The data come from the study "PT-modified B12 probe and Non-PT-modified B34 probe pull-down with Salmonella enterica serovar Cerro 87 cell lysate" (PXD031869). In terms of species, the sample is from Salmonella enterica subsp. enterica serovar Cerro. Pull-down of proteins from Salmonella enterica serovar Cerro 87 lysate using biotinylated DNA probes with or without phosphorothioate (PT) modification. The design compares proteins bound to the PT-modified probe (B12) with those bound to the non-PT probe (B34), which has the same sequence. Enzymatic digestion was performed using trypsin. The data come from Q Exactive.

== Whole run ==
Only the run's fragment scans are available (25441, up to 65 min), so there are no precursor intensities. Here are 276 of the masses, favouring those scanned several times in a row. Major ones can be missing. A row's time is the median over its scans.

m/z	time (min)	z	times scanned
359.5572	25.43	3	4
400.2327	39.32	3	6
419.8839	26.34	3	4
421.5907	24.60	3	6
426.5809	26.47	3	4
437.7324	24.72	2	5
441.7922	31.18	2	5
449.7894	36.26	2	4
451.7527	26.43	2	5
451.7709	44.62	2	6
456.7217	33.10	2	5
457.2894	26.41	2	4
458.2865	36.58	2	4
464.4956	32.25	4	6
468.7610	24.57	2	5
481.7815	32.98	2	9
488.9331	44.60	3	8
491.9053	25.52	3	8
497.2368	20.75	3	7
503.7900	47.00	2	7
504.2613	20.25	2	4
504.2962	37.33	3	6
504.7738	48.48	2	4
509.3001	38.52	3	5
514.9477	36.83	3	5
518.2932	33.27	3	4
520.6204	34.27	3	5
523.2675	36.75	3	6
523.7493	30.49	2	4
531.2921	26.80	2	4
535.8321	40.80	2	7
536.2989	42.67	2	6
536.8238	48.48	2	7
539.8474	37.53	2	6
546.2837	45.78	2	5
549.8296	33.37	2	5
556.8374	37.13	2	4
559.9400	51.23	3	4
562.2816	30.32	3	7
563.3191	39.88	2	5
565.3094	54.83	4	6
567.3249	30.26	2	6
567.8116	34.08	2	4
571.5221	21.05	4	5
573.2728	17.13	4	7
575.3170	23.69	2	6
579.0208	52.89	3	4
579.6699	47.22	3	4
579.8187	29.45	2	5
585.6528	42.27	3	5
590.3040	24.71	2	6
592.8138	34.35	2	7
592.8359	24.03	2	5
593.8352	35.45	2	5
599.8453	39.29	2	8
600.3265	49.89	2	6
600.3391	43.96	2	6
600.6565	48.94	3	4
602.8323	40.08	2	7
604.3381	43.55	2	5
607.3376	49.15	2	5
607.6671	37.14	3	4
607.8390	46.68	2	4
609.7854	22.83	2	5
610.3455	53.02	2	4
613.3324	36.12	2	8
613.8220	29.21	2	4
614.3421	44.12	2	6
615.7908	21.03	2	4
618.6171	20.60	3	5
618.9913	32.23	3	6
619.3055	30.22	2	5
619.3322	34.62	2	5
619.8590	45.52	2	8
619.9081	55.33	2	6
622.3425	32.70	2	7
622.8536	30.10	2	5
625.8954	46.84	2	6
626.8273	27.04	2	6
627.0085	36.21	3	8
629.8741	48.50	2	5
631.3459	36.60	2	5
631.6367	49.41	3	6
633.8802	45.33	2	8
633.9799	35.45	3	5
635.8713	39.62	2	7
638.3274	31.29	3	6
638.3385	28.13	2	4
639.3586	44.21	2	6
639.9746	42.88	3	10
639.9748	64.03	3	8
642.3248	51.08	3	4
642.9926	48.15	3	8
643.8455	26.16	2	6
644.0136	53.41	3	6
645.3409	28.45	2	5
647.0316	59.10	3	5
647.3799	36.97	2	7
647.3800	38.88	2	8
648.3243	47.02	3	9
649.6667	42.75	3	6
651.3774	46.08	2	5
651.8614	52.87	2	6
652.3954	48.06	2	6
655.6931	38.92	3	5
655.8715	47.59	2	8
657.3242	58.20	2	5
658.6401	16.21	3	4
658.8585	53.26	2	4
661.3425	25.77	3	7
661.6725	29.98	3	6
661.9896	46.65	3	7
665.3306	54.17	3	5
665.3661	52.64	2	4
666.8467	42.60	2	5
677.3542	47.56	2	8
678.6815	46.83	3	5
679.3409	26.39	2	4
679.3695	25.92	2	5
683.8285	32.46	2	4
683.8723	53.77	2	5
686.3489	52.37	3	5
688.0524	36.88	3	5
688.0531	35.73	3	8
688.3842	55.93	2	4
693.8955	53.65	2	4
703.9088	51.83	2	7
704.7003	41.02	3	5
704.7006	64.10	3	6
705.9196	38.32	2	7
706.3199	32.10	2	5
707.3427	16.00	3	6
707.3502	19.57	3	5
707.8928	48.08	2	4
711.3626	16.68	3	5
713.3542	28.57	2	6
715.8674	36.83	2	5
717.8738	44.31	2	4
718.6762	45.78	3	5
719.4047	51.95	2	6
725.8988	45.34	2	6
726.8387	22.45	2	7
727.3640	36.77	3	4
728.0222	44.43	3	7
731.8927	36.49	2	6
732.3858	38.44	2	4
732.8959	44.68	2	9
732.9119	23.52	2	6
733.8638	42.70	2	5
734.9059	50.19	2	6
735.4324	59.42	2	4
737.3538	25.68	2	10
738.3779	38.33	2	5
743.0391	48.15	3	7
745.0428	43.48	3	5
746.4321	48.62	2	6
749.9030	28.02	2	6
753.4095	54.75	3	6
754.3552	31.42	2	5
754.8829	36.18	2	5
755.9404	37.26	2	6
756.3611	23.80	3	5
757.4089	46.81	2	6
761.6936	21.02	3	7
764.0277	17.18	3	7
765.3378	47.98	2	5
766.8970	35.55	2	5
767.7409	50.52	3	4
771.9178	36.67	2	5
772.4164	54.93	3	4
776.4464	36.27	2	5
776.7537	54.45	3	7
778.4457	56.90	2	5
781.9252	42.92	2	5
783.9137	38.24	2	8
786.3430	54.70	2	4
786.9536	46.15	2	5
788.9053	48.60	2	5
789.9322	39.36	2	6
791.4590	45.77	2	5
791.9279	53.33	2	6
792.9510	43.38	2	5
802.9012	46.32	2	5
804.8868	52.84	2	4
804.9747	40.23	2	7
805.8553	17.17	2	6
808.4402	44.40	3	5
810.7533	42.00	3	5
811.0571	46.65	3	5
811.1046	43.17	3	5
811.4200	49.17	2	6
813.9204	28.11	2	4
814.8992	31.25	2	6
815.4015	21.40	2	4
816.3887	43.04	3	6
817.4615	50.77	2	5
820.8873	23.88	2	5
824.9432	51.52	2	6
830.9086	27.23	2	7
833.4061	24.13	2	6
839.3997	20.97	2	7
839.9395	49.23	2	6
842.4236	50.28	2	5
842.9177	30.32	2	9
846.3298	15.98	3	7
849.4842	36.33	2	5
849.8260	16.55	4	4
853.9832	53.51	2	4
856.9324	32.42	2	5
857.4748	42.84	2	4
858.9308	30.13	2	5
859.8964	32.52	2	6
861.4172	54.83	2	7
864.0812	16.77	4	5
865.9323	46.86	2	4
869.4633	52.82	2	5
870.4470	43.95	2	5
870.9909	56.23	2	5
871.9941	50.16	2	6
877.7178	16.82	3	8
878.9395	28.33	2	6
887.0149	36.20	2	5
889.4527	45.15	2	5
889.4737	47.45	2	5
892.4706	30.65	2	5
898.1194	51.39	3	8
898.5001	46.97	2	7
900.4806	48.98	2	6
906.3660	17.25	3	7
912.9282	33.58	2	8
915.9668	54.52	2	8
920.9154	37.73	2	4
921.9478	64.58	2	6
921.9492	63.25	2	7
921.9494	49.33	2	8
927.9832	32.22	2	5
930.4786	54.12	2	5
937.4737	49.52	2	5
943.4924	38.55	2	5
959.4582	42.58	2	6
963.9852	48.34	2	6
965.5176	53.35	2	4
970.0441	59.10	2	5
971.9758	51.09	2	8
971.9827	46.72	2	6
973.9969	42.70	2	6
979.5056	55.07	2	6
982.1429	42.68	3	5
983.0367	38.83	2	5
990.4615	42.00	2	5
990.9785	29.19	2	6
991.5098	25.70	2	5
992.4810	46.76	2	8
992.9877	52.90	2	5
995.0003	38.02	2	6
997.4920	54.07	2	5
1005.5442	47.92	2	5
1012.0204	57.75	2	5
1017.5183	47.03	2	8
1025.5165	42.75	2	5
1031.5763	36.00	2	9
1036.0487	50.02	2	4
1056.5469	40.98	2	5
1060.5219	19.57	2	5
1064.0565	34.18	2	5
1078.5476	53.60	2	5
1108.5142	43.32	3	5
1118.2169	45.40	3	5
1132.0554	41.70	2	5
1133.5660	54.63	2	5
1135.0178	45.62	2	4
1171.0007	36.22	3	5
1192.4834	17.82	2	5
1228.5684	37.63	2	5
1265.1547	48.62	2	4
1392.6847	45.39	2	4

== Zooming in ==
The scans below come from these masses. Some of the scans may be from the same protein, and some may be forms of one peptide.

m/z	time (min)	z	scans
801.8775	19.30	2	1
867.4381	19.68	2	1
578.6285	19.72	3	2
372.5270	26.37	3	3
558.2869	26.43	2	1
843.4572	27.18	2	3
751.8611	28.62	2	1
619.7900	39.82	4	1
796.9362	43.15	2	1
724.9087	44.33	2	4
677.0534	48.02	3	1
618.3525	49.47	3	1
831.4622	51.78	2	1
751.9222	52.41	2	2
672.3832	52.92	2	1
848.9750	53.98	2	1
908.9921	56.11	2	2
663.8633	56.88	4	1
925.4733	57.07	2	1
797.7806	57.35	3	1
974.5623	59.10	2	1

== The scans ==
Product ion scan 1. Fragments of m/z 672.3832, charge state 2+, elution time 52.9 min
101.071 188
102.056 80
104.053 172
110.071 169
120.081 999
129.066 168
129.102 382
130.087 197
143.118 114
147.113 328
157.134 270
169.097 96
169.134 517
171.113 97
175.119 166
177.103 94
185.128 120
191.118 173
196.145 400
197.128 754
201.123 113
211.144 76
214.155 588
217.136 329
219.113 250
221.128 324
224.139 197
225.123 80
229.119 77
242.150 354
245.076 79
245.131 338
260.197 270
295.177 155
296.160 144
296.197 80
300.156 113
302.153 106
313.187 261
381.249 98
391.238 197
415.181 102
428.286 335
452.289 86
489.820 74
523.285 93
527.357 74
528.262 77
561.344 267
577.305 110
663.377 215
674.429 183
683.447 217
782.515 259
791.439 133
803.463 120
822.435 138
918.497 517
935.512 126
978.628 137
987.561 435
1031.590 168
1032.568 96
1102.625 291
Assigned peaks:
  214.16 a2
  918.50 y8
  129.10 y1-H2O
  242.15 b2
  147.11 y1
  1102.63 y10
  260.20 y2
  561.34 y5
  313.19 b3
  663.38 precursor-H2O(2+)
  391.24 y3
  130.09 y1-NH3
  224.14 b2-H2O
  101.07 a1
  674.43 y6
  104.05 imm M
  1031.59 y9
  295.18 b3-H2O
  296.16 b3-NH3
  822.44 b8-H2O
  935.51 b9-H2O
  803.46 y7
  300.16 internal AID
  302.15 internal GLM
  415.18 internal DEIG
  523.29 b5-H2O
  102.06 imm E
  225.12 b2-NH3
Likeliest peptide: QLAIDEIGLMLK
Confidence in the match: very strong
From: Transcriptional regulator MelR (melR, A0A2T9QDB1)

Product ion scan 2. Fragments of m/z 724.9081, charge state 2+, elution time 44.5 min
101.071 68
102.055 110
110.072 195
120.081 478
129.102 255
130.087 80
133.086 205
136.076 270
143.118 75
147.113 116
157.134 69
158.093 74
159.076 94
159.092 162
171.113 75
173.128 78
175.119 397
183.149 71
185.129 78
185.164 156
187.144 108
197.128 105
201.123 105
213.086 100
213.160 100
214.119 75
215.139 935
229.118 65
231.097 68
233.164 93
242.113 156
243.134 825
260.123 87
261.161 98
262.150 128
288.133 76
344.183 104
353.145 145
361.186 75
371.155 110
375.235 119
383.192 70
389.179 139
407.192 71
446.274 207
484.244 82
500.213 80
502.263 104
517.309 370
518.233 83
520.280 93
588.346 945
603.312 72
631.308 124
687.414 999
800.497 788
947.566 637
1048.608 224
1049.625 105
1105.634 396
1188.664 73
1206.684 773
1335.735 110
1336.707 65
Assigned peaks:
  687.41 y7
  588.35 y6
  215.14 a2
  243.13 b2
  800.50 y8
  1206.68 y12
  947.57 y9
  120.08 imm F
  175.12 y1
  1105.63 y11
  517.31 y5
  1048.61 y10
  446.27 y4
  185.16 internal LV-CO
  242.11 internal TGT-H2O
  262.15 y2
  631.31 b6-H2O
  375.24 y3
  102.06 imm E
  1335.74 y13
  201.12 internal IS
  344.18 b3
  213.16 internal LV
  213.09 internal ET-H2O
  261.16 internal FL
  159.08 internal TG
  233.16 internal FL-CO
  260.12 internal TGT
  484.24 b5-H2O
  185.13 internal AI
  173.13 internal IS-CO
  143.12 internal VA-CO
  214.12 internal AAA
  171.11 internal VA
  158.09 y1-NH3
  1188.66 y12-H2O
  407.19 internal TGTF
  383.19 b4-H2O
  157.13 internal AI-CO
  231.10 internal ET
Likeliest peptide: IETGTFLVAAAISR
Confidence in the match: very strong
From: UDP-N-acetylglucosamine 1-carboxyvinyltransferase (murA, P65454)

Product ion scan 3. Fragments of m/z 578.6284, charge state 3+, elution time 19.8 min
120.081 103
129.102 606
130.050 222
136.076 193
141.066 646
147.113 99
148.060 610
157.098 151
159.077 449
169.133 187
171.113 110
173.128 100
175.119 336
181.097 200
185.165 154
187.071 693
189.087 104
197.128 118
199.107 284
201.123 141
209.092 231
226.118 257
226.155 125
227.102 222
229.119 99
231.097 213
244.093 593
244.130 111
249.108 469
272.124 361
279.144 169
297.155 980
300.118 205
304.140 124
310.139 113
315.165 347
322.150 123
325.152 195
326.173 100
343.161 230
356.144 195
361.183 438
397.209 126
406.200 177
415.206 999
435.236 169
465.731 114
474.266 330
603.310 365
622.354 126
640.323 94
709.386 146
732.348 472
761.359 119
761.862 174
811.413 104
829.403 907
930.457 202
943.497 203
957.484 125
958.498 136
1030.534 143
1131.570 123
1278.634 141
Assigned peaks:
  187.07 b2
  148.06 y1
  244.09 b3
  732.35 y7
  249.11 y2
  159.08 a2
  272.12 internal DGV
  315.17 a4
  343.16 b4
  130.05 y1-H2O
  231.10 y2-H2O
  325.15 b4-H2O
  435.24 internal LPSH
  1278.63 y12
  622.35 internal PKPVEA
  397.21 internal PVEA
  957.48 y9
  304.14 internal PSH-H2O
  322.15 internal PSH
  326.17 internal PVE
Likeliest peptide: ADGVLPSHPKPVEASTE
Confidence in the match: very strong
From: Alanine transaminase (A6E75_04555, A0A2T9QCG8)

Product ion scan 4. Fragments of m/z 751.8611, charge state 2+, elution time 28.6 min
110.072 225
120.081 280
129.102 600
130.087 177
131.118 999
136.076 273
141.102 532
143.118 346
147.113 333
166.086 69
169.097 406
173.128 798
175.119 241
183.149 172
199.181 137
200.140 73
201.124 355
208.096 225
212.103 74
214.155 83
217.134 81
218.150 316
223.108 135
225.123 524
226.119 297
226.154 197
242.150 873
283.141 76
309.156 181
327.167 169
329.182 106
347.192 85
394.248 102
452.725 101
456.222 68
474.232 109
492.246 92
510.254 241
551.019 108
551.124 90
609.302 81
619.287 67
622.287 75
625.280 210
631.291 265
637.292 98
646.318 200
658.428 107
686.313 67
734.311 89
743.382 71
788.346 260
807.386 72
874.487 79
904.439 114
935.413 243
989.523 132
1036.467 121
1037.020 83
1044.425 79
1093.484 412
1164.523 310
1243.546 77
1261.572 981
Assigned peaks:
  1261.57 y11
  242.15 b2
  129.10 y1-H2O
  141.10 internal PA-CO
  225.12 b2-NH3
  1093.48 y9
  169.10 internal PA
  201.12 y2-NH3
  147.11 y1
  218.15 y2
  1164.52 y10
  226.12 internal QP
  120.08 imm F
  136.08 imm Y
  631.29 y11(2+)
  788.35 y6
  935.41 y7
  510.25 y4
  625.28 y5
  130.09 y1-NH3
  327.17 internal PAGT
  1036.47 y8
  474.23 internal PAGTF
  329.18 y3-H2O
  492.25 y4-H2O
  347.19 y3
  214.16 a2
  622.29 y11-H2O(2+)
  200.14 y2-H2O
  686.31 y12-H2O(2+)
Likeliest peptide: IQPAGTFYDYEAK
Confidence in the match: very strong
From: D-alanine--D-alanine ligase B (ddlB, Q8ZRU1)

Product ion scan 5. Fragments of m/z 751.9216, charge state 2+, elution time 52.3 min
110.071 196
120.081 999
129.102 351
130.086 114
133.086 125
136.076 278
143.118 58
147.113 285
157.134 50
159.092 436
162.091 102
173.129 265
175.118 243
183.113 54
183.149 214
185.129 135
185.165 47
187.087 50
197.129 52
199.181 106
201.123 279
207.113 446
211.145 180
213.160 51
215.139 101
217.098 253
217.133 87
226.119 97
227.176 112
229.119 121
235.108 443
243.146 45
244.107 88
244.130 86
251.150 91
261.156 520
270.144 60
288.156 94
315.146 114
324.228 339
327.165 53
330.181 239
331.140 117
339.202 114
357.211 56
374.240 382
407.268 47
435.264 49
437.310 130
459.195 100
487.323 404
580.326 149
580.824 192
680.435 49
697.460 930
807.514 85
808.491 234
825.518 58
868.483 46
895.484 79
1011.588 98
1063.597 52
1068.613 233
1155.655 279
Assigned peaks:
  120.08 imm F
  697.46 y6
  261.16 y2
  207.11 a2
  235.11 b2
  159.09 imm W
  487.32 y4
  374.24 y3
  129.10 y1-H2O
  324.23 internal PIL
  147.11 y1
  1155.66 y10
  201.12 internal SL
  173.13 internal SL-CO
  217.10 b2-H2O
  330.18 b3-H2O
  808.49 y7-NH3
  1068.61 y9
  183.15 internal PI-CO
  211.15 internal PI
  437.31 internal PILL
  331.14 internal SGW
  315.15 internal WQ
  339.20 internal QPI
  130.09 y1-NH3
  227.18 internal IL
  199.18 internal IL-CO
  459.20 internal SGWQ
  1011.59 y8
  226.12 internal QP
  288.16 internal SLS
  244.11 internal GW
  244.13 y2-NH3
  270.14 internal SLS-H2O
  825.52 y7
  357.21 y3-NH3
  183.11 internal SL-H2O
  680.44 y6-NH3
  243.15 y2-H2O
Likeliest peptide: FSLSGWQPILLNK
Confidence in the match: very strong
From: Transcriptional regulator MelR (melR, A0A2T9QDB1)

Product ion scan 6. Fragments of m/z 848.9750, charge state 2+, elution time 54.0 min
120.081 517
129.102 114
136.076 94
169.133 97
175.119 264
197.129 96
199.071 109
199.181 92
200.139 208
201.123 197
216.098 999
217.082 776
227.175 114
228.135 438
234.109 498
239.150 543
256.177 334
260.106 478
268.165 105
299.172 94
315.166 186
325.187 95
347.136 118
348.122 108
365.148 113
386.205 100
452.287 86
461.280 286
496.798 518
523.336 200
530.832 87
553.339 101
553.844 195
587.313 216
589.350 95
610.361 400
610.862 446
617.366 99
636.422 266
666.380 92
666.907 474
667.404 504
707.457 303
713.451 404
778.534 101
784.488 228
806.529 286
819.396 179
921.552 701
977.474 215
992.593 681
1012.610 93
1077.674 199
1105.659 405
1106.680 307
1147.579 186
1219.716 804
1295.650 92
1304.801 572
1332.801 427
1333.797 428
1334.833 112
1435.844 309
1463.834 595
Assigned peaks:
  216.10 y2-H2O
  1219.72 b12
  217.08 y2-NH3
  921.55 b9
  992.59 b10
  1463.83 b14
  1304.80 a13
  239.15 b2-NH3
  496.80 b10(2+)
  667.40 b13(2+) iso1
  234.11 y2
  260.11 internal MQ
  666.91 b13(2+)
  610.86 b12(2+) iso1
  228.14 internal LN
  1333.80 b13 iso1
  1332.80 b13
  610.36 b12(2+)
  256.18 b2
  1435.84 a14
  707.46 b7
  461.28 b9(2+)
  806.53 b8
  636.42 b6
  200.14 internal LN-CO
  523.34 b5
  347.14 y3-H2O
  227.18 internal IL
  365.15 y3
  348.12 y3-NH3
  268.17 internal PGI
  778.53 a8
  553.34 b11(2+)
  299.17 internal ALN
  199.18 internal IL-CO
  452.29 internal PGILA
Likeliest peptide: VRPGILAVDALNLMQS
Confidence in the match: very strong
From: Arabinose 5-phosphate isomerase KdsD (kdsD, Q8ZLS1)

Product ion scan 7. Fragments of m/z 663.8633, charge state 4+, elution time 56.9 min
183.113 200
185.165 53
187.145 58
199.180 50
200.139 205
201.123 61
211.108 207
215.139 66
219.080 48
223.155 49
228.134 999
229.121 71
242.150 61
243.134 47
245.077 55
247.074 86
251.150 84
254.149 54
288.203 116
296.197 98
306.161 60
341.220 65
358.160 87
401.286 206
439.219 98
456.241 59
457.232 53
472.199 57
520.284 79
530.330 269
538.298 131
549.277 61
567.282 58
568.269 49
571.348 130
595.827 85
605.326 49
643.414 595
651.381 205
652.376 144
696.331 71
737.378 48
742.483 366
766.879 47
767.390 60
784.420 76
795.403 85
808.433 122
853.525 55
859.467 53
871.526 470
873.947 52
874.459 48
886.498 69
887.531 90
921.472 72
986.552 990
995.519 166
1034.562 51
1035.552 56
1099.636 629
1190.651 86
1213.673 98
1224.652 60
Assigned peaks:
  401.29 y3
  651.38 b6
  652.38 y11(2+)
  538.30 b5
  288.20 y2
  1190.65 y10
  595.83 y10(2+)
  251.15 b2
  520.28 b5-H2O
  784.42 y6
  921.47 y7
  767.39 y6-NH3
  1034.56 y8
  223.16 a2
Likeliest peptide: HITSVLVADGDQLLGVLHMHDLLR
Confidence in the match: strong
From: Arabinose 5-phosphate isomerase KdsD (kdsD, Q8ZLS1)

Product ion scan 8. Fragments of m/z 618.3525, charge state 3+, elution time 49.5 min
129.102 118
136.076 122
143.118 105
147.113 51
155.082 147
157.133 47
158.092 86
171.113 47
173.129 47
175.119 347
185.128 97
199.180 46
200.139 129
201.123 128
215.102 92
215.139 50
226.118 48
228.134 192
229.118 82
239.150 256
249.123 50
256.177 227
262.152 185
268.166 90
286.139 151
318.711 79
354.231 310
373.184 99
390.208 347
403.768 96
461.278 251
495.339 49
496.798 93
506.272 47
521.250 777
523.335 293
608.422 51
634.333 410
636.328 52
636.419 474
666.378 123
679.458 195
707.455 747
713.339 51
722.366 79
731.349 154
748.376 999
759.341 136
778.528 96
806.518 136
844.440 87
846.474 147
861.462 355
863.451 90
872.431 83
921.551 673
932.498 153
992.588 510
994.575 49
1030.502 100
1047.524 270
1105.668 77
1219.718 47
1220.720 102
Against scan 6, the neutral mass is about 156.10 Da heavier. Recurring here: that scan's b6, b7, b8, b9, b9(2+), b10, b10(2+) and b12. Shifted by that mass: that scan's y2 to 390.21 (y3 here), y3 to 521.25 (y4 here).
Assigned peaks:
  748.38 y6
  521.25 y4
  707.46 b7
  921.55 b9
  992.59 b10
  636.42 b6
  634.33 y5
  861.46 y7
  175.12 y1
  390.21 y3
  354.23 b7(2+)
  523.34 b5
  1047.52 y9
  239.15 b2-NH3
  461.28 b9(2+)
  256.18 b2
  679.46 a7
  228.13 internal LN
  262.15 y2
  731.35 y6-NH3
  932.50 y8
  286.14 internal AVD
  155.08 internal PG
  806.52 b8
  200.14 internal LN-CO
  143.12 internal GI-CO
  1030.50 y9-NH3
  373.18 y3-NH3
  185.13 internal LA
  778.53 a8
  403.77 b8(2+)
  496.80 b10(2+)
  215.10 internal VD
  268.17 internal PGI
  844.44 y7-NH3
  158.09 y1-NH3
  318.71 b6(2+)
  1105.67 b11
  608.42 a6
  495.34 a5
  157.13 internal LA-CO
  171.11 internal GI
  1219.72 b12
Likeliest peptide: VRPGILAVDALNLMQSR
Confidence in the match: very strong
From: Arabinose 5-phosphate isomerase KdsD (kdsD, Q8ZLS1)

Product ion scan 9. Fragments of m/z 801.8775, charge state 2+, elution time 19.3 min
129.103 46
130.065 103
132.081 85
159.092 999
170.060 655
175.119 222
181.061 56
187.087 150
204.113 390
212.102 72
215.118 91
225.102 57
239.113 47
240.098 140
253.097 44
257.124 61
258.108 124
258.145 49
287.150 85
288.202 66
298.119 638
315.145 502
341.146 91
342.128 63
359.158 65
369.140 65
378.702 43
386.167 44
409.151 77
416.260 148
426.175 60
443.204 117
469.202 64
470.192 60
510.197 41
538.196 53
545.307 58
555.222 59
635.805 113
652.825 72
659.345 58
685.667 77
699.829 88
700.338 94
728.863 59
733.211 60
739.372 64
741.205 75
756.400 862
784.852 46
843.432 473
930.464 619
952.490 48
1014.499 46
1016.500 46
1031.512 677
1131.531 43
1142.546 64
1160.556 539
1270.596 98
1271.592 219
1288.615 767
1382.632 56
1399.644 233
Assigned peaks:
  159.09 imm W
  756.40 y6
  1288.62 y11
  1031.51 y9
  298.12 b2-NH3
  930.46 y8
  1160.56 y10
  315.15 b2
  843.43 y7
  1399.64 y12-NH3
  175.12 y1
  1271.59 y11-NH3
  416.26 y3
  240.10 internal QE-H2O
  258.11 internal QE
  443.20 b3
  635.81 y11-H2O(2+)
  1270.60 y11-H2O
  341.15 internal PNE
  699.83 y12-H2O(2+)
  287.15 a2
  212.10 internal PN
  288.20 y2
  359.16 internal QET
  1142.55 y10-H2O
  739.37 y6-NH3
  469.20 internal PNEQ
  257.12 internal QQ
  426.18 b3-NH3
  555.22 b4-NH3
  545.31 y4
  659.35 y5
  386.17 internal QQE
  378.70 y6(2+)
Likeliest peptide: WQQETSSPNEQIR
Confidence in the match: very strong
From: Transcriptional regulator MelR (melR, A0A2T9QDB1)

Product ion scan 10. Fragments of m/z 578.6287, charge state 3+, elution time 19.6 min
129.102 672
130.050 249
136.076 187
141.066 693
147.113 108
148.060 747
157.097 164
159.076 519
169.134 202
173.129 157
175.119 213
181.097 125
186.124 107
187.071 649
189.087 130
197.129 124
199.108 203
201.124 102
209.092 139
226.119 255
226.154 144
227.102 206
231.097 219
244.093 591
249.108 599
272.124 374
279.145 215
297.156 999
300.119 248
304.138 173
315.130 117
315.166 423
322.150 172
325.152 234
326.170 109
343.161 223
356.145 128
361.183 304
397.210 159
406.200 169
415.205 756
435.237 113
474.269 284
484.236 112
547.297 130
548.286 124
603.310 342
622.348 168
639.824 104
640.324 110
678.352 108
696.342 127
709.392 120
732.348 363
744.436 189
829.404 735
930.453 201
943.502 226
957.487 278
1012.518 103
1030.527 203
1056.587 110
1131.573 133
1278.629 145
The same precursor as scan 3 and at about the same time. Recurring here: that scan's b2, b3, b4, y1, y2, y7, y9 and y12.
Assigned peaks:
  148.06 y1
  187.07 b2
  249.11 y2
  244.09 b3
  159.08 a2
  315.17 a4
  272.12 internal DGV
  732.35 y7
  957.49 y9
  130.05 y1-H2O
  325.15 b4-H2O
  343.16 b4
  231.10 y2-H2O
  304.14 internal PSH-H2O
  322.15 internal PSH
  397.21 internal PVEA
  1278.63 y12
  547.30 internal PSHPK
  435.24 internal LPSH
  640.32 b7
  326.17 internal PVE
  639.82 y12(2+)
Likeliest peptide: ADGVLPSHPKPVEASTE
Confidence in the match: very strong
From: Alanine transaminase (A6E75_04555, A0A2T9QCG8)

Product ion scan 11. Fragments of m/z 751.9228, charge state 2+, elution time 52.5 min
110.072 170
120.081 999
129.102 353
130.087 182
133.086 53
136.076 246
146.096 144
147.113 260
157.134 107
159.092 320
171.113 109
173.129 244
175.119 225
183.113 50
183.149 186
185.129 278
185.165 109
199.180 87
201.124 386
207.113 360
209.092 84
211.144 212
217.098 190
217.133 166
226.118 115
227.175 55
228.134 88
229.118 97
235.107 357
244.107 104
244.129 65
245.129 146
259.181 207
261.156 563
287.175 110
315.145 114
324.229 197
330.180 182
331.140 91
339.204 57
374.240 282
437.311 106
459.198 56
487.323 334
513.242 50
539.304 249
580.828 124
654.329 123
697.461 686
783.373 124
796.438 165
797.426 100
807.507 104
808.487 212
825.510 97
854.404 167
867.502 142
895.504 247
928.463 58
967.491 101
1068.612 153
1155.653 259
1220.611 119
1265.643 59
The same precursor as scan 5 and at about the same time. Recurring here: scan 5's y1, y2, y3, y4, y6, y7, y9 and y10.
Assigned peaks:
  120.08 imm F
  697.46 y6
  261.16 y2
  201.12 internal SL
  207.11 a2
  235.11 b2
  129.10 y1-H2O
  487.32 y4
  159.09 imm W
  374.24 y3
  147.11 y1
  1155.65 y10
  173.13 internal SL-CO
  211.14 internal PI
  808.49 y7-NH3
  324.23 internal PIL
  217.10 b2-H2O
  183.15 internal PI-CO
  130.09 y1-NH3
  330.18 b3-H2O
  1068.61 y9
  226.12 internal QP
  315.15 internal WQ
  437.31 internal PILL
  244.11 internal GW
  825.51 y7
  331.14 internal SGW
  228.13 internal LN
  199.18 internal IL-CO
  244.13 y2-NH3
  339.20 internal QPI
  459.20 internal SGWQ
  227.18 internal IL
  183.11 internal SL-H2O
Likeliest peptide: FSLSGWQPILLNK
Confidence in the match: very strong
From: Transcriptional regulator MelR (melR, A0A2T9QDB1)

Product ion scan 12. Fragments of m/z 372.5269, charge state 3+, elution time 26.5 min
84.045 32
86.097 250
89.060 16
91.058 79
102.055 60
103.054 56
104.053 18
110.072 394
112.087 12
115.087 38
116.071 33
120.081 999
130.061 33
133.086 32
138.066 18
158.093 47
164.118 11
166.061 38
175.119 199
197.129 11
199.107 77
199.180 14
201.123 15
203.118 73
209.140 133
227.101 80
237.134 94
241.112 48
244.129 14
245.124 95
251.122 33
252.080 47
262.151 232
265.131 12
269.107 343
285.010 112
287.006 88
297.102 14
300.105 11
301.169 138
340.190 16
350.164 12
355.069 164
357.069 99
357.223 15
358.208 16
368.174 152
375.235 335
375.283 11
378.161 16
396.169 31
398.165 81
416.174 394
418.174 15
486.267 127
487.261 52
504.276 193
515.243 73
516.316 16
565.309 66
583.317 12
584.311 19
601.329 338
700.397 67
Assigned peaks:
  120.08 imm F
  416.17 b3
  110.07 imm H
  269.11 internal MH
  601.33 y5
  375.24 y3
  86.10 imm L/I
  262.15 y2
  175.12 y1
  504.28 y4
  368.17 internal MHV
  301.17 y5(2+)
  209.14 internal HV-CO
  486.27 y4-H2O
  245.12 y2-NH3
  237.13 internal HV
  398.17 b3-H2O
  227.10 internal PE
  199.11 internal PE-CO
  515.24 b4
  700.40 y6
  102.06 imm E
  241.11 internal MH-CO
  158.09 y1-NH3
  251.12 a2
  84.05 imm E-H2O
  104.05 imm M
  358.21 y3-NH3
  201.12 internal LS
  357.22 y3-H2O
  244.13 y4-NH3(2+)
  583.32 y5-H2O
  112.09 imm R-NH3
  197.13 internal VP
Likeliest peptide: FMHVPELSR
Confidence in the match: very strong
From: UDP-N-acetylglucosamine 1-carboxyvinyltransferase (murA, P65454)

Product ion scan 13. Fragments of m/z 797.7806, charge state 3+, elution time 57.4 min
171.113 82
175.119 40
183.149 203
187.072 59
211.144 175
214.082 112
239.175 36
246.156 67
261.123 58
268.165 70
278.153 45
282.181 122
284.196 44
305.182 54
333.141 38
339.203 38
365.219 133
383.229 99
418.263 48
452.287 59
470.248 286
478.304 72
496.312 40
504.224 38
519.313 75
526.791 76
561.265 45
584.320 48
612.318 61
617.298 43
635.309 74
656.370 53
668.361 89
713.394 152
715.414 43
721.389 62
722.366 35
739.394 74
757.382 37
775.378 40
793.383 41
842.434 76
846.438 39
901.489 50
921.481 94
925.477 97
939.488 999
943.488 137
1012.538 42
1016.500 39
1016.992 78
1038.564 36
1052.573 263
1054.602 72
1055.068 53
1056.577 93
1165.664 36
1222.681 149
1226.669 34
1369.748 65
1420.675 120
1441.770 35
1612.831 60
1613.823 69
Assigned peaks:
  939.49 y9
  470.25 y9(2+)
  1052.57 y10
  183.15 internal IP-CO
  211.14 internal IP
  713.39 y7
  1222.68 y12
  282.18 internal PLA
  383.23 internal PLAT
  921.48 y9-H2O
  171.11 b2
  526.79 y10(2+)
  842.43 y8
  519.31 y5
  268.17 internal GIP
  1613.82 y16 iso1
  1369.75 y13
  1612.83 y16
  187.07 internal DA
  305.18 y3
  656.37 y6
  418.26 y4
  284.20 b3
  496.31 internal PLATI
  1165.66 y11
  1226.67 b13
Likeliest peptide: IGIPLATIGDAFGILPEGHTLSAK
Confidence in the match: very strong
From: Redox-sensitive transcriptional activator SoxR (soxR, P0A2R0)

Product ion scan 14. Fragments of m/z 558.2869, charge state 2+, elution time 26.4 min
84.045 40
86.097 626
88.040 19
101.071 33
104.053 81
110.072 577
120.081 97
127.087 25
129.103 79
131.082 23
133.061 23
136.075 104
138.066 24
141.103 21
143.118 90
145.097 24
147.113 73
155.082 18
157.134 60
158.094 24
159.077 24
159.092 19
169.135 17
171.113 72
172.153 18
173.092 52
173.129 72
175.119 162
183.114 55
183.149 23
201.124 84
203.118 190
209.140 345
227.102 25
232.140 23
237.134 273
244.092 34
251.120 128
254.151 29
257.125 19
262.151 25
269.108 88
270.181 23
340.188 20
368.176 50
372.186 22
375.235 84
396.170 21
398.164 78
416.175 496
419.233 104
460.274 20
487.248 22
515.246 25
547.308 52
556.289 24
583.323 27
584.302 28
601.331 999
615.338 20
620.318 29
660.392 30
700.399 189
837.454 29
Same neutral mass as scan 12, at another charge and at about the same time. The peaks in common include scan 12's b3, b4, y1, y2, y3, y5 and y6.
Assigned peaks:
  601.33 y5
  86.10 imm L/I
  110.07 imm H
  416.18 b3
  209.14 internal HV-CO
  237.13 internal HV
  700.40 y6
  175.12 y1
  251.12 a2
  419.23 y7(2+)
  120.08 imm F
  269.11 internal MH
  375.24 y3
  201.12 internal LS
  104.05 imm M
  398.16 b3-H2O
  173.13 internal LS-CO
  183.11 internal LS-H2O
  368.18 internal MHV
  84.05 imm E-H2O
  837.45 y7
  584.30 y5-NH3
  583.32 y5-H2O
  227.10 internal PE
  262.15 y2
  515.25 b4
  158.09 y1-NH3
  487.25 y4-NH3
  340.19 internal PEL
Likeliest peptide: FMHVPELSR
Confidence in the match: very strong
From: UDP-N-acetylglucosamine 1-carboxyvinyltransferase (murA, P65454)

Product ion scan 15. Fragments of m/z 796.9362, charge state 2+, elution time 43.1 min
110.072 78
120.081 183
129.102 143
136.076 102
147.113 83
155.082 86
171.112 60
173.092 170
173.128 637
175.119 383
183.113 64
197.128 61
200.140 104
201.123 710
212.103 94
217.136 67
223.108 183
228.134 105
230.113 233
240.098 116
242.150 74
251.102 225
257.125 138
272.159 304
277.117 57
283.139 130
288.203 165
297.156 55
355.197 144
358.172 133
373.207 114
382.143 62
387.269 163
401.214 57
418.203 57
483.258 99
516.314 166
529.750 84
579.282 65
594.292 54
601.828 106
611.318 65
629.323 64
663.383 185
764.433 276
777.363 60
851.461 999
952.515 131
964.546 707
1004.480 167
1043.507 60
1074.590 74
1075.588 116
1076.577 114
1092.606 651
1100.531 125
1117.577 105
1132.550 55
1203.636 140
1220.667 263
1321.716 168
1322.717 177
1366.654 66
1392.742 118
Assigned peaks:
  851.46 y7
  201.12 b2
  964.55 y8
  1092.61 y9
  173.13 a2
  175.12 y1
  272.16 b3
  764.43 y6
  1220.67 y10
  230.11 internal TQ
  663.38 y5
  120.08 imm F
  1322.72 y11 iso1
  173.09 internal AT
  1321.72 y11
  516.31 y4
  288.20 y2
  387.27 y3
  355.20 b4-H2O
  1203.64 y10-NH3
  257.13 internal QQ
  358.17 internal TQQ
  1392.74 y12
  1075.59 y9-NH3
  373.21 b4
  601.83 y10-H2O(2+)
  483.26 b5-H2O
  212.10 internal TQ-H2O
  155.08 internal AT-H2O
  1074.59 y9-H2O
  242.15 internal QL
  611.32 b6-H2O
  183.11 b2-H2O
  629.32 b6
  277.12 internal FE
Likeliest peptide: SLATQQLSTFEVLR
Confidence in the match: very strong
From: Transcriptional regulator MelR (melR, A0A2T9QDB1)

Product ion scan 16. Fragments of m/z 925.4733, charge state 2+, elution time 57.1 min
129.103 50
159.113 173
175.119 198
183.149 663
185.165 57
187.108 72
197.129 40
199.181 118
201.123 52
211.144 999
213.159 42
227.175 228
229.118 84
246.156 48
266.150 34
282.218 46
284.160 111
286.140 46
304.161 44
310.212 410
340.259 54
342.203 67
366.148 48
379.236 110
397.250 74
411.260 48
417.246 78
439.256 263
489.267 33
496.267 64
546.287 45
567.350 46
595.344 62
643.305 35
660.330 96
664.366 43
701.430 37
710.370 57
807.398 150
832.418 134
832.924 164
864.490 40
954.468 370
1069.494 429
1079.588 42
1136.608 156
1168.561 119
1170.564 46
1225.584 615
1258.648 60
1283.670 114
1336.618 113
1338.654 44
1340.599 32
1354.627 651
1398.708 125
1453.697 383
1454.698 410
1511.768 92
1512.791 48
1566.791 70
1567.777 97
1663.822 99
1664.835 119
Assigned peaks:
  211.14 internal PL
  183.15 internal PL-CO
  1354.63 y11
  1225.58 y10
  1069.49 y8
  310.21 internal VPL
  1454.70 y12 iso1
  1453.70 y12
  954.47 y7
  439.26 internal PLVE
  175.12 y1
  159.11 a2
  832.92 y14(2+) iso1
  807.40 y6
  832.42 y14(2+)
  1664.84 y14 iso1
  1168.56 y9
  1336.62 y11-H2O
  284.16 b3
  379.24 b4-H2O
  1663.82 y14
  660.33 y5
  229.12 internal VE
  417.25 y3
  187.11 b2
  1566.79 y13
  342.20 internal LVE
  595.34 internal PLVEGV
  185.17 internal LV-CO
  201.12 internal VE-CO
  286.14 internal VEG
  546.29 y4
  304.16 y2
  664.37 b7-H2O
  213.16 internal LV
  197.13 internal VP
  643.31 y5-NH3
  266.15 b3-H2O
Likeliest peptide: SVPLVEGVDFFNELER
Confidence in the match: very strong
From: Alanine transaminase (A6E75_04555, A0A2T9QCG8)
Probable second peptide in the scan: ILILDFGSQYTQLIAR, 2+, precursor 926.02. Ions: b2 227.18, y2 246.16, b3 340.26, y6 701.43, y7 864.49, y9 1079.59, y10 1136.61, y11 1283.67, y12 1398.71

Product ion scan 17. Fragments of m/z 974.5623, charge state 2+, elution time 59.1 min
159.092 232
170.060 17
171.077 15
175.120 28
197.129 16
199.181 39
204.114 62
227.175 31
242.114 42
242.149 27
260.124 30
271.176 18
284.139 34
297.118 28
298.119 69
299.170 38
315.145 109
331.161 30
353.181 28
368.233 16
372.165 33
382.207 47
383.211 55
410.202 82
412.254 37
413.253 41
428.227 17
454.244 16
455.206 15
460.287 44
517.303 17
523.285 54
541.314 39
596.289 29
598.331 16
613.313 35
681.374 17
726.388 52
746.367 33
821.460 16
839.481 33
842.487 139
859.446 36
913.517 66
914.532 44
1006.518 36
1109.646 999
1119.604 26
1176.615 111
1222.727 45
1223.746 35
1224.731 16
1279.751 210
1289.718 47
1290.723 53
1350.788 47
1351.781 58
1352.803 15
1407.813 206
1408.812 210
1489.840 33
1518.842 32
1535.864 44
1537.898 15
Assigned peaks:
  1109.65 y10
  159.09 imm W
  1408.81 y14 iso1
  1279.75 y12
  1407.81 y14
  842.49 y7
  315.15 internal WQ
  913.52 y8
  1351.78 y13 iso1
  726.39 b7
  1350.79 y13
  1222.73 y11
  460.29 y4
  1535.86 y15
  413.25 b3
  199.18 a2
  541.31 b4
  299.17 internal GAGL
  284.14 internal PW
  839.48 b8
  372.17 internal WQG
  1518.84 y15-NH3
  227.18 b2
  175.12 y1
  242.15 internal AGL
  428.23 internal LWQ
  454.24 internal VAPW
  598.33 b5
  821.46 b8-H2O
  197.13 internal PV
Likeliest peptide: LLWQGAGLPVAPWVALTR
Confidence in the match: very strong
From: D-alanine--D-alanine ligase B (ddlB, Q8ZRU1)
Probable second peptide in the scan: TSAAQSLIGLFLNDQELK, 2+, precursor 974.52. Ions: b3 260.12, b4 331.16, y6 746.37, y7 859.45, y8 1006.52, y9 1119.60

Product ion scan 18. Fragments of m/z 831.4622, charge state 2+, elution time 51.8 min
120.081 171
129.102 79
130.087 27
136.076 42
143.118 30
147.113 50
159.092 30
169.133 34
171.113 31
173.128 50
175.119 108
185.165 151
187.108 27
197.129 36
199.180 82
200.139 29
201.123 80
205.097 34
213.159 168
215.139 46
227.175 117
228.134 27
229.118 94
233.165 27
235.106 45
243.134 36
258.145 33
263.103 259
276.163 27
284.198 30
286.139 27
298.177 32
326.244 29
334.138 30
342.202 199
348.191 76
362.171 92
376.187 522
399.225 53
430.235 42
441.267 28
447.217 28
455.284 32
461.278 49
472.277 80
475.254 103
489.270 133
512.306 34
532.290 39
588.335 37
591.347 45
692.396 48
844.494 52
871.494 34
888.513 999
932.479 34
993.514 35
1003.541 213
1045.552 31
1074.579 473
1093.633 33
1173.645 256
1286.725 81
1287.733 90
Assigned peaks:
  888.51 y8
  376.19 b3
  1074.58 y10
  263.10 b2
  1173.65 y11
  1003.54 y9
  342.20 internal DIL
  120.08 imm F
  213.16 internal LV
  185.17 internal LV-CO
  489.27 b4
  227.18 internal IL
  175.12 y1
  229.12 internal DI
  1287.73 y12 iso1
  199.18 internal IL-CO
  1286.73 y12
  201.12 internal VT
  348.19 a3
  399.23 internal LVAD
  173.13 internal VT-CO
  461.28 a4
  692.40 y6
  215.14 internal TL
  235.11 a2
  591.35 y5
  588.34 b5
  197.13 internal PV
  169.13 internal PV-CO
  512.31 internal PVTTL
  871.49 y8-NH3
  298.18 internal PVT
  171.11 internal VA
  143.12 internal VA-CO
  284.20 internal LVA
  326.24 internal ILV
  441.27 internal DILV
  286.14 internal VAD
Likeliest peptide: FDILVADPVTTLTTR
Confidence in the match: very strong
From: Aminodeoxychorismate synthase component 1 (pabB, P12680)

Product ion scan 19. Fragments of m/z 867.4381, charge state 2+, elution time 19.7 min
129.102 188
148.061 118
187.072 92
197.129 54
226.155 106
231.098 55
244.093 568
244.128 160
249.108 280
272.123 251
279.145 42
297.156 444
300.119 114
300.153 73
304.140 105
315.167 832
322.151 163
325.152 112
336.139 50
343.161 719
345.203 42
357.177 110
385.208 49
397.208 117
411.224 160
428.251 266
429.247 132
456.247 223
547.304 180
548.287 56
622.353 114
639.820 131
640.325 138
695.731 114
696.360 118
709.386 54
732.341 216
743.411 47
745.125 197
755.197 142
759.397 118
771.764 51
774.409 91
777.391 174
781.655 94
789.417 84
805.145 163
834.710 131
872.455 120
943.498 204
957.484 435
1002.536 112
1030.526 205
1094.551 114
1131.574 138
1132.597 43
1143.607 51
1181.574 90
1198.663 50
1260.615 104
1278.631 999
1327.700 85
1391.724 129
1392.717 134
Same neutral mass as scan 3, in a different charge state and at about the same time. Recurring here: scan 3's b2, b3, b4, y1, y2, y7, y9 and y12.
Assigned peaks:
  1278.63 y12
  315.17 a4
  343.16 b4
  244.09 b3
  957.48 y9
  249.11 y2
  428.25 a5
  272.12 internal DGV
  456.25 b5
  732.34 y7
  777.39 b8
  322.15 internal PSH
  640.33 b7
  1392.72 y13 iso1
  639.82 y12(2+)
  1391.72 y13
  696.36 y13(2+)
  148.06 y1
  397.21 internal PVEA
  1094.55 y10
  622.35 internal PKPVEA
  1002.54 b10
  325.15 b4-H2O
  226.16 internal PK
  304.14 internal PSH-H2O
  1260.62 y12-H2O
  187.07 b2
  774.41 y15(2+)
  1181.57 y11
  1327.70 b13
  300.15 internal VEA
  231.10 y2-H2O
  197.13 internal PV
  336.14 y3
  1198.66 b12
  385.21 internal DGVL
Likeliest peptide: ADGVLPSHPKPVEASTE
Confidence in the match: very strong
From: Alanine transaminase (A6E75_04555, A0A2T9QCG8)

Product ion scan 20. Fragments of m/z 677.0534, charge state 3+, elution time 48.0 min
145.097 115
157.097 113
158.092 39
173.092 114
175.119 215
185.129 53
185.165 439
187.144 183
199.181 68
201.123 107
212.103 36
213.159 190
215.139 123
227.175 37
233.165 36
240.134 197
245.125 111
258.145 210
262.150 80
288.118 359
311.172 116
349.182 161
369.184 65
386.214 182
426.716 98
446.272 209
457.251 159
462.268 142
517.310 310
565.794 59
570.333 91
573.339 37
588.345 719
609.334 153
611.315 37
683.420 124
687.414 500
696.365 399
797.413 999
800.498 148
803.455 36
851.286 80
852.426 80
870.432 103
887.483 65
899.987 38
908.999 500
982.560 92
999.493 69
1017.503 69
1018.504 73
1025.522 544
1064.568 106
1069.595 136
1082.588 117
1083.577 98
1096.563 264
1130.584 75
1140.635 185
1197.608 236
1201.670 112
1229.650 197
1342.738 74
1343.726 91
Relative to scan 2, the neutral mass is about 580.34 Da heavier. Recurring here: scan 2's y1, y2, y4, y5, y6, y7 and y8.
Assigned peaks:
  588.35 y6
  687.41 y7
  909.00 y17(2+)
  185.17 a2
  288.12 internal ETG
  517.31 y5
  175.12 y1
  446.27 y4
  1229.65 b11
  213.16 b2
  800.50 y8
  1082.59 b10
  245.13 y2-NH3
  1064.57 b10-H2O
  570.33 y6-H2O
  262.15 y2
  1342.74 b12
  158.09 y1-NH3
  899.99 y17-H2O(2+)
  611.32 internal PDRIE
Likeliest peptide: VLPDRIETGTFLVAAAISR
Confidence in the match: very strong
From: UDP-N-acetylglucosamine 1-carboxyvinyltransferase (murA, P65454)

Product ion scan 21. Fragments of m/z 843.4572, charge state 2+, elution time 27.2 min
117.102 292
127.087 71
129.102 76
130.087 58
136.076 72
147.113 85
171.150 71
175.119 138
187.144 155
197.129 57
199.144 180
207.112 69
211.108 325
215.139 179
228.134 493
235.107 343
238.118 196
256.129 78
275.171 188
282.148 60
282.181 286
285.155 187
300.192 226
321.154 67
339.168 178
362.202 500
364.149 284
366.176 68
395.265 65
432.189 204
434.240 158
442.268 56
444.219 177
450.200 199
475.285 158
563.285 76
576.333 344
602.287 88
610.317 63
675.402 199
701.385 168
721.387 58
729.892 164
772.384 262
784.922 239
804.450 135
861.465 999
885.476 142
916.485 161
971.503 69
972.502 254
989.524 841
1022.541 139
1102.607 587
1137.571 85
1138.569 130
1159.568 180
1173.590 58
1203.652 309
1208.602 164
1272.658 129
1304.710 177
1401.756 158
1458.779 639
Assigned peaks:
  861.47 y9
  989.52 y10
  1458.78 y15
  1102.61 y11
  362.20 y4
  228.13 b2
  576.33 y6
  211.11 b2-NH3
  1203.65 y12
  972.50 y10-NH3
  784.92 y16-H2O(2+)
  675.40 y7
  238.12 internal GPT-H2O
  275.17 y3
  285.16 b3
  215.14 internal TL
  1304.71 y13
  701.39 y14(2+)
  729.89 y15(2+)
  475.29 y5
  1401.76 y14
  187.14 internal TL-CO
  804.45 y8
  147.11 y1
  256.13 internal GPT
  129.10 y1-H2O
  971.50 y10-H2O
  130.09 y1-NH3
  197.13 internal TL-H2O
Likeliest peptide: VQGPTTLQGEVTISGAK
Confidence in the match: very strong
From: UDP-N-acetylglucosamine 1-carboxyvinyltransferase (murA, P65454)

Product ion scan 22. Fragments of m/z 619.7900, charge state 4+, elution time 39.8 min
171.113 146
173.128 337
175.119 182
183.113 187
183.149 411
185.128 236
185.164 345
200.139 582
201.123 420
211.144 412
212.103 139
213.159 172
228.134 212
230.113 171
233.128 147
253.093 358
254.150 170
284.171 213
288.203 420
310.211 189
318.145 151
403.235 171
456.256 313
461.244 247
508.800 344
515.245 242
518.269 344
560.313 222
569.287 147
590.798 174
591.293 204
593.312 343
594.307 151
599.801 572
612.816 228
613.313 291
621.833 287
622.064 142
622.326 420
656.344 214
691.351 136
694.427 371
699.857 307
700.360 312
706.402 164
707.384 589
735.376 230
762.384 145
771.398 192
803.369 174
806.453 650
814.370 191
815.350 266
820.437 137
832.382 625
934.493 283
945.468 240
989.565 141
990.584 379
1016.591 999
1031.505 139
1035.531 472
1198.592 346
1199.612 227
Assigned peaks: -
Likeliest peptide: no confident match

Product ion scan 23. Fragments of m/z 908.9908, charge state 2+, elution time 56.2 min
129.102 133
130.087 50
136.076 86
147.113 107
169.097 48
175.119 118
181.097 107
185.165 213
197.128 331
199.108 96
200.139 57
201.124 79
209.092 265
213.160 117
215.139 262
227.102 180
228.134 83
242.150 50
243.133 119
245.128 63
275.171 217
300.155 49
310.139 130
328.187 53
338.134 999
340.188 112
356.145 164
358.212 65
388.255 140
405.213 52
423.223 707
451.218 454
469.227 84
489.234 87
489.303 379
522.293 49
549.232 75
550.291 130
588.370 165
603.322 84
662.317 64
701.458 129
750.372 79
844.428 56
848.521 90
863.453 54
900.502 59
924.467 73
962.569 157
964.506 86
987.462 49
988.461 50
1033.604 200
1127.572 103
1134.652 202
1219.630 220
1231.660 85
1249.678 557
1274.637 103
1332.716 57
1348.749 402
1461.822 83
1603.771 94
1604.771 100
Assigned peaks:
  338.13 b3-H2O
  1249.68 y12
  451.22 b4-H2O
  1348.75 y13
  489.30 y5
  197.13 internal TL-H2O
  209.09 b2-H2O
  215.14 internal TL
  275.17 y3
  1134.65 y11
  1033.60 y10
  227.10 b2
  588.37 y6
  356.15 b3
  962.57 y9
  388.26 y4
  129.10 y1-H2O
  550.29 b5-H2O
  701.46 y7
  243.13 internal EI
  340.19 internal PEI
  147.11 y1
  199.11 a2
  848.52 y8
  1231.66 y12-H2O
  469.23 b4
  1461.82 y14
  201.12 y2-NH3
  200.14 y2-H2O
  328.19 internal IVD
  130.09 y1-NH3
  242.15 internal LGA
Likeliest peptide: EPEIVDTANFLVTLGAK
Confidence in the match: very strong
From: UDP-N-acetylglucosamine 1-carboxyvinyltransferase (murA, P65454)
Probable second peptide in the scan: IVGSGGAFYTLFADEIR, 2+, precursor 908.47. Ions: y1 175.12, b2 213.16, y8 964.51, y9 1127.57, y10 1274.64, y15 1603.77

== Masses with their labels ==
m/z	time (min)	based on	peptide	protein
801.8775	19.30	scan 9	WQQETSSPNEQIR	melR
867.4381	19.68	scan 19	ADGVLPSHPKPVEASTE	Alanine transaminase (A0A2T9QCG8)
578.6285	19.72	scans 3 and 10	ADGVLPSHPKPVEASTE	Alanine transaminase (A0A2T9QCG8)
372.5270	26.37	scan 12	FMHVPELSR	murA
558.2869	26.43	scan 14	FMHVPELSR	murA
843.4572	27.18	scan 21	VQGPTTLQGEVTISGAK	murA
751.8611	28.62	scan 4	IQPAGTFYDYEAK	ddlB
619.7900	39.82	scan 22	unlabelled	-
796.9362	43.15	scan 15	SLATQQLSTFEVLR	melR
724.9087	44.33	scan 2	IETGTFLVAAAISR	murA
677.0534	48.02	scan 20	VLPDRIETGTFLVAAAISR	murA
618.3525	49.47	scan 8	VRPGILAVDALNLMQSR	kdsD
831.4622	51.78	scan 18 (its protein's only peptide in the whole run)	FDILVADPVTTLTTR	pabB (rests on one peptide)
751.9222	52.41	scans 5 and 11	FSLSGWQPILLNK	melR
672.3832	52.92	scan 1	QLAIDEIGLMLK	melR
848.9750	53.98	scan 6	VRPGILAVDALNLMQS	kdsD
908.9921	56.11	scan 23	EPEIVDTANFLVTLGAK	murA
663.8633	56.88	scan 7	HITSVLVADGDQLLGVLHMHDLLR	kdsD
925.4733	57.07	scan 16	SVPLVEGVDFFNELER	Alanine transaminase (A0A2T9QCG8)
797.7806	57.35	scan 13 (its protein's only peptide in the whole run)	IGIPLATIGDAFGILPEGHTLSAK	soxR (rests on one peptide)
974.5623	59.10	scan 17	LLWQGAGLPVAPWVALTR	ddlB

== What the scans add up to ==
- Scans 1, 5, 9, 11 and 15: 4 peptides of Transcriptional regulator MelR (melR, A0A2T9QDB1). These scans cover residues 132-170 and 172-184 of its 310 residues.
- Scans 2, 12, 14, 20, 21 and 23: 5 peptides of UDP-N-acetylglucosamine 1-carboxyvinyltransferase (murA, P65454). These scans cover residues 6-22, 188-204, 228-246 and 332-340 of its 419 residues.
- Scans 3, 10, 16 and 19: 2 peptides of Alanine transaminase (A6E75_04555, A0A2T9QCG8). These scans cover residues 148-163 and 396-412 of its 412 residues.
- Scans 4 and 17: 2 peptides of D-alanine--D-alanine ligase B (ddlB, Q8ZRU1). These scans cover residues 102-119 and 203-215 of its 306 residues.
- Scans 6, 7 and 8: 3 peptides of Arabinose 5-phosphate isomerase KdsD (kdsD, Q8ZLS1). These scans cover residues 284-324 of its 328 residues.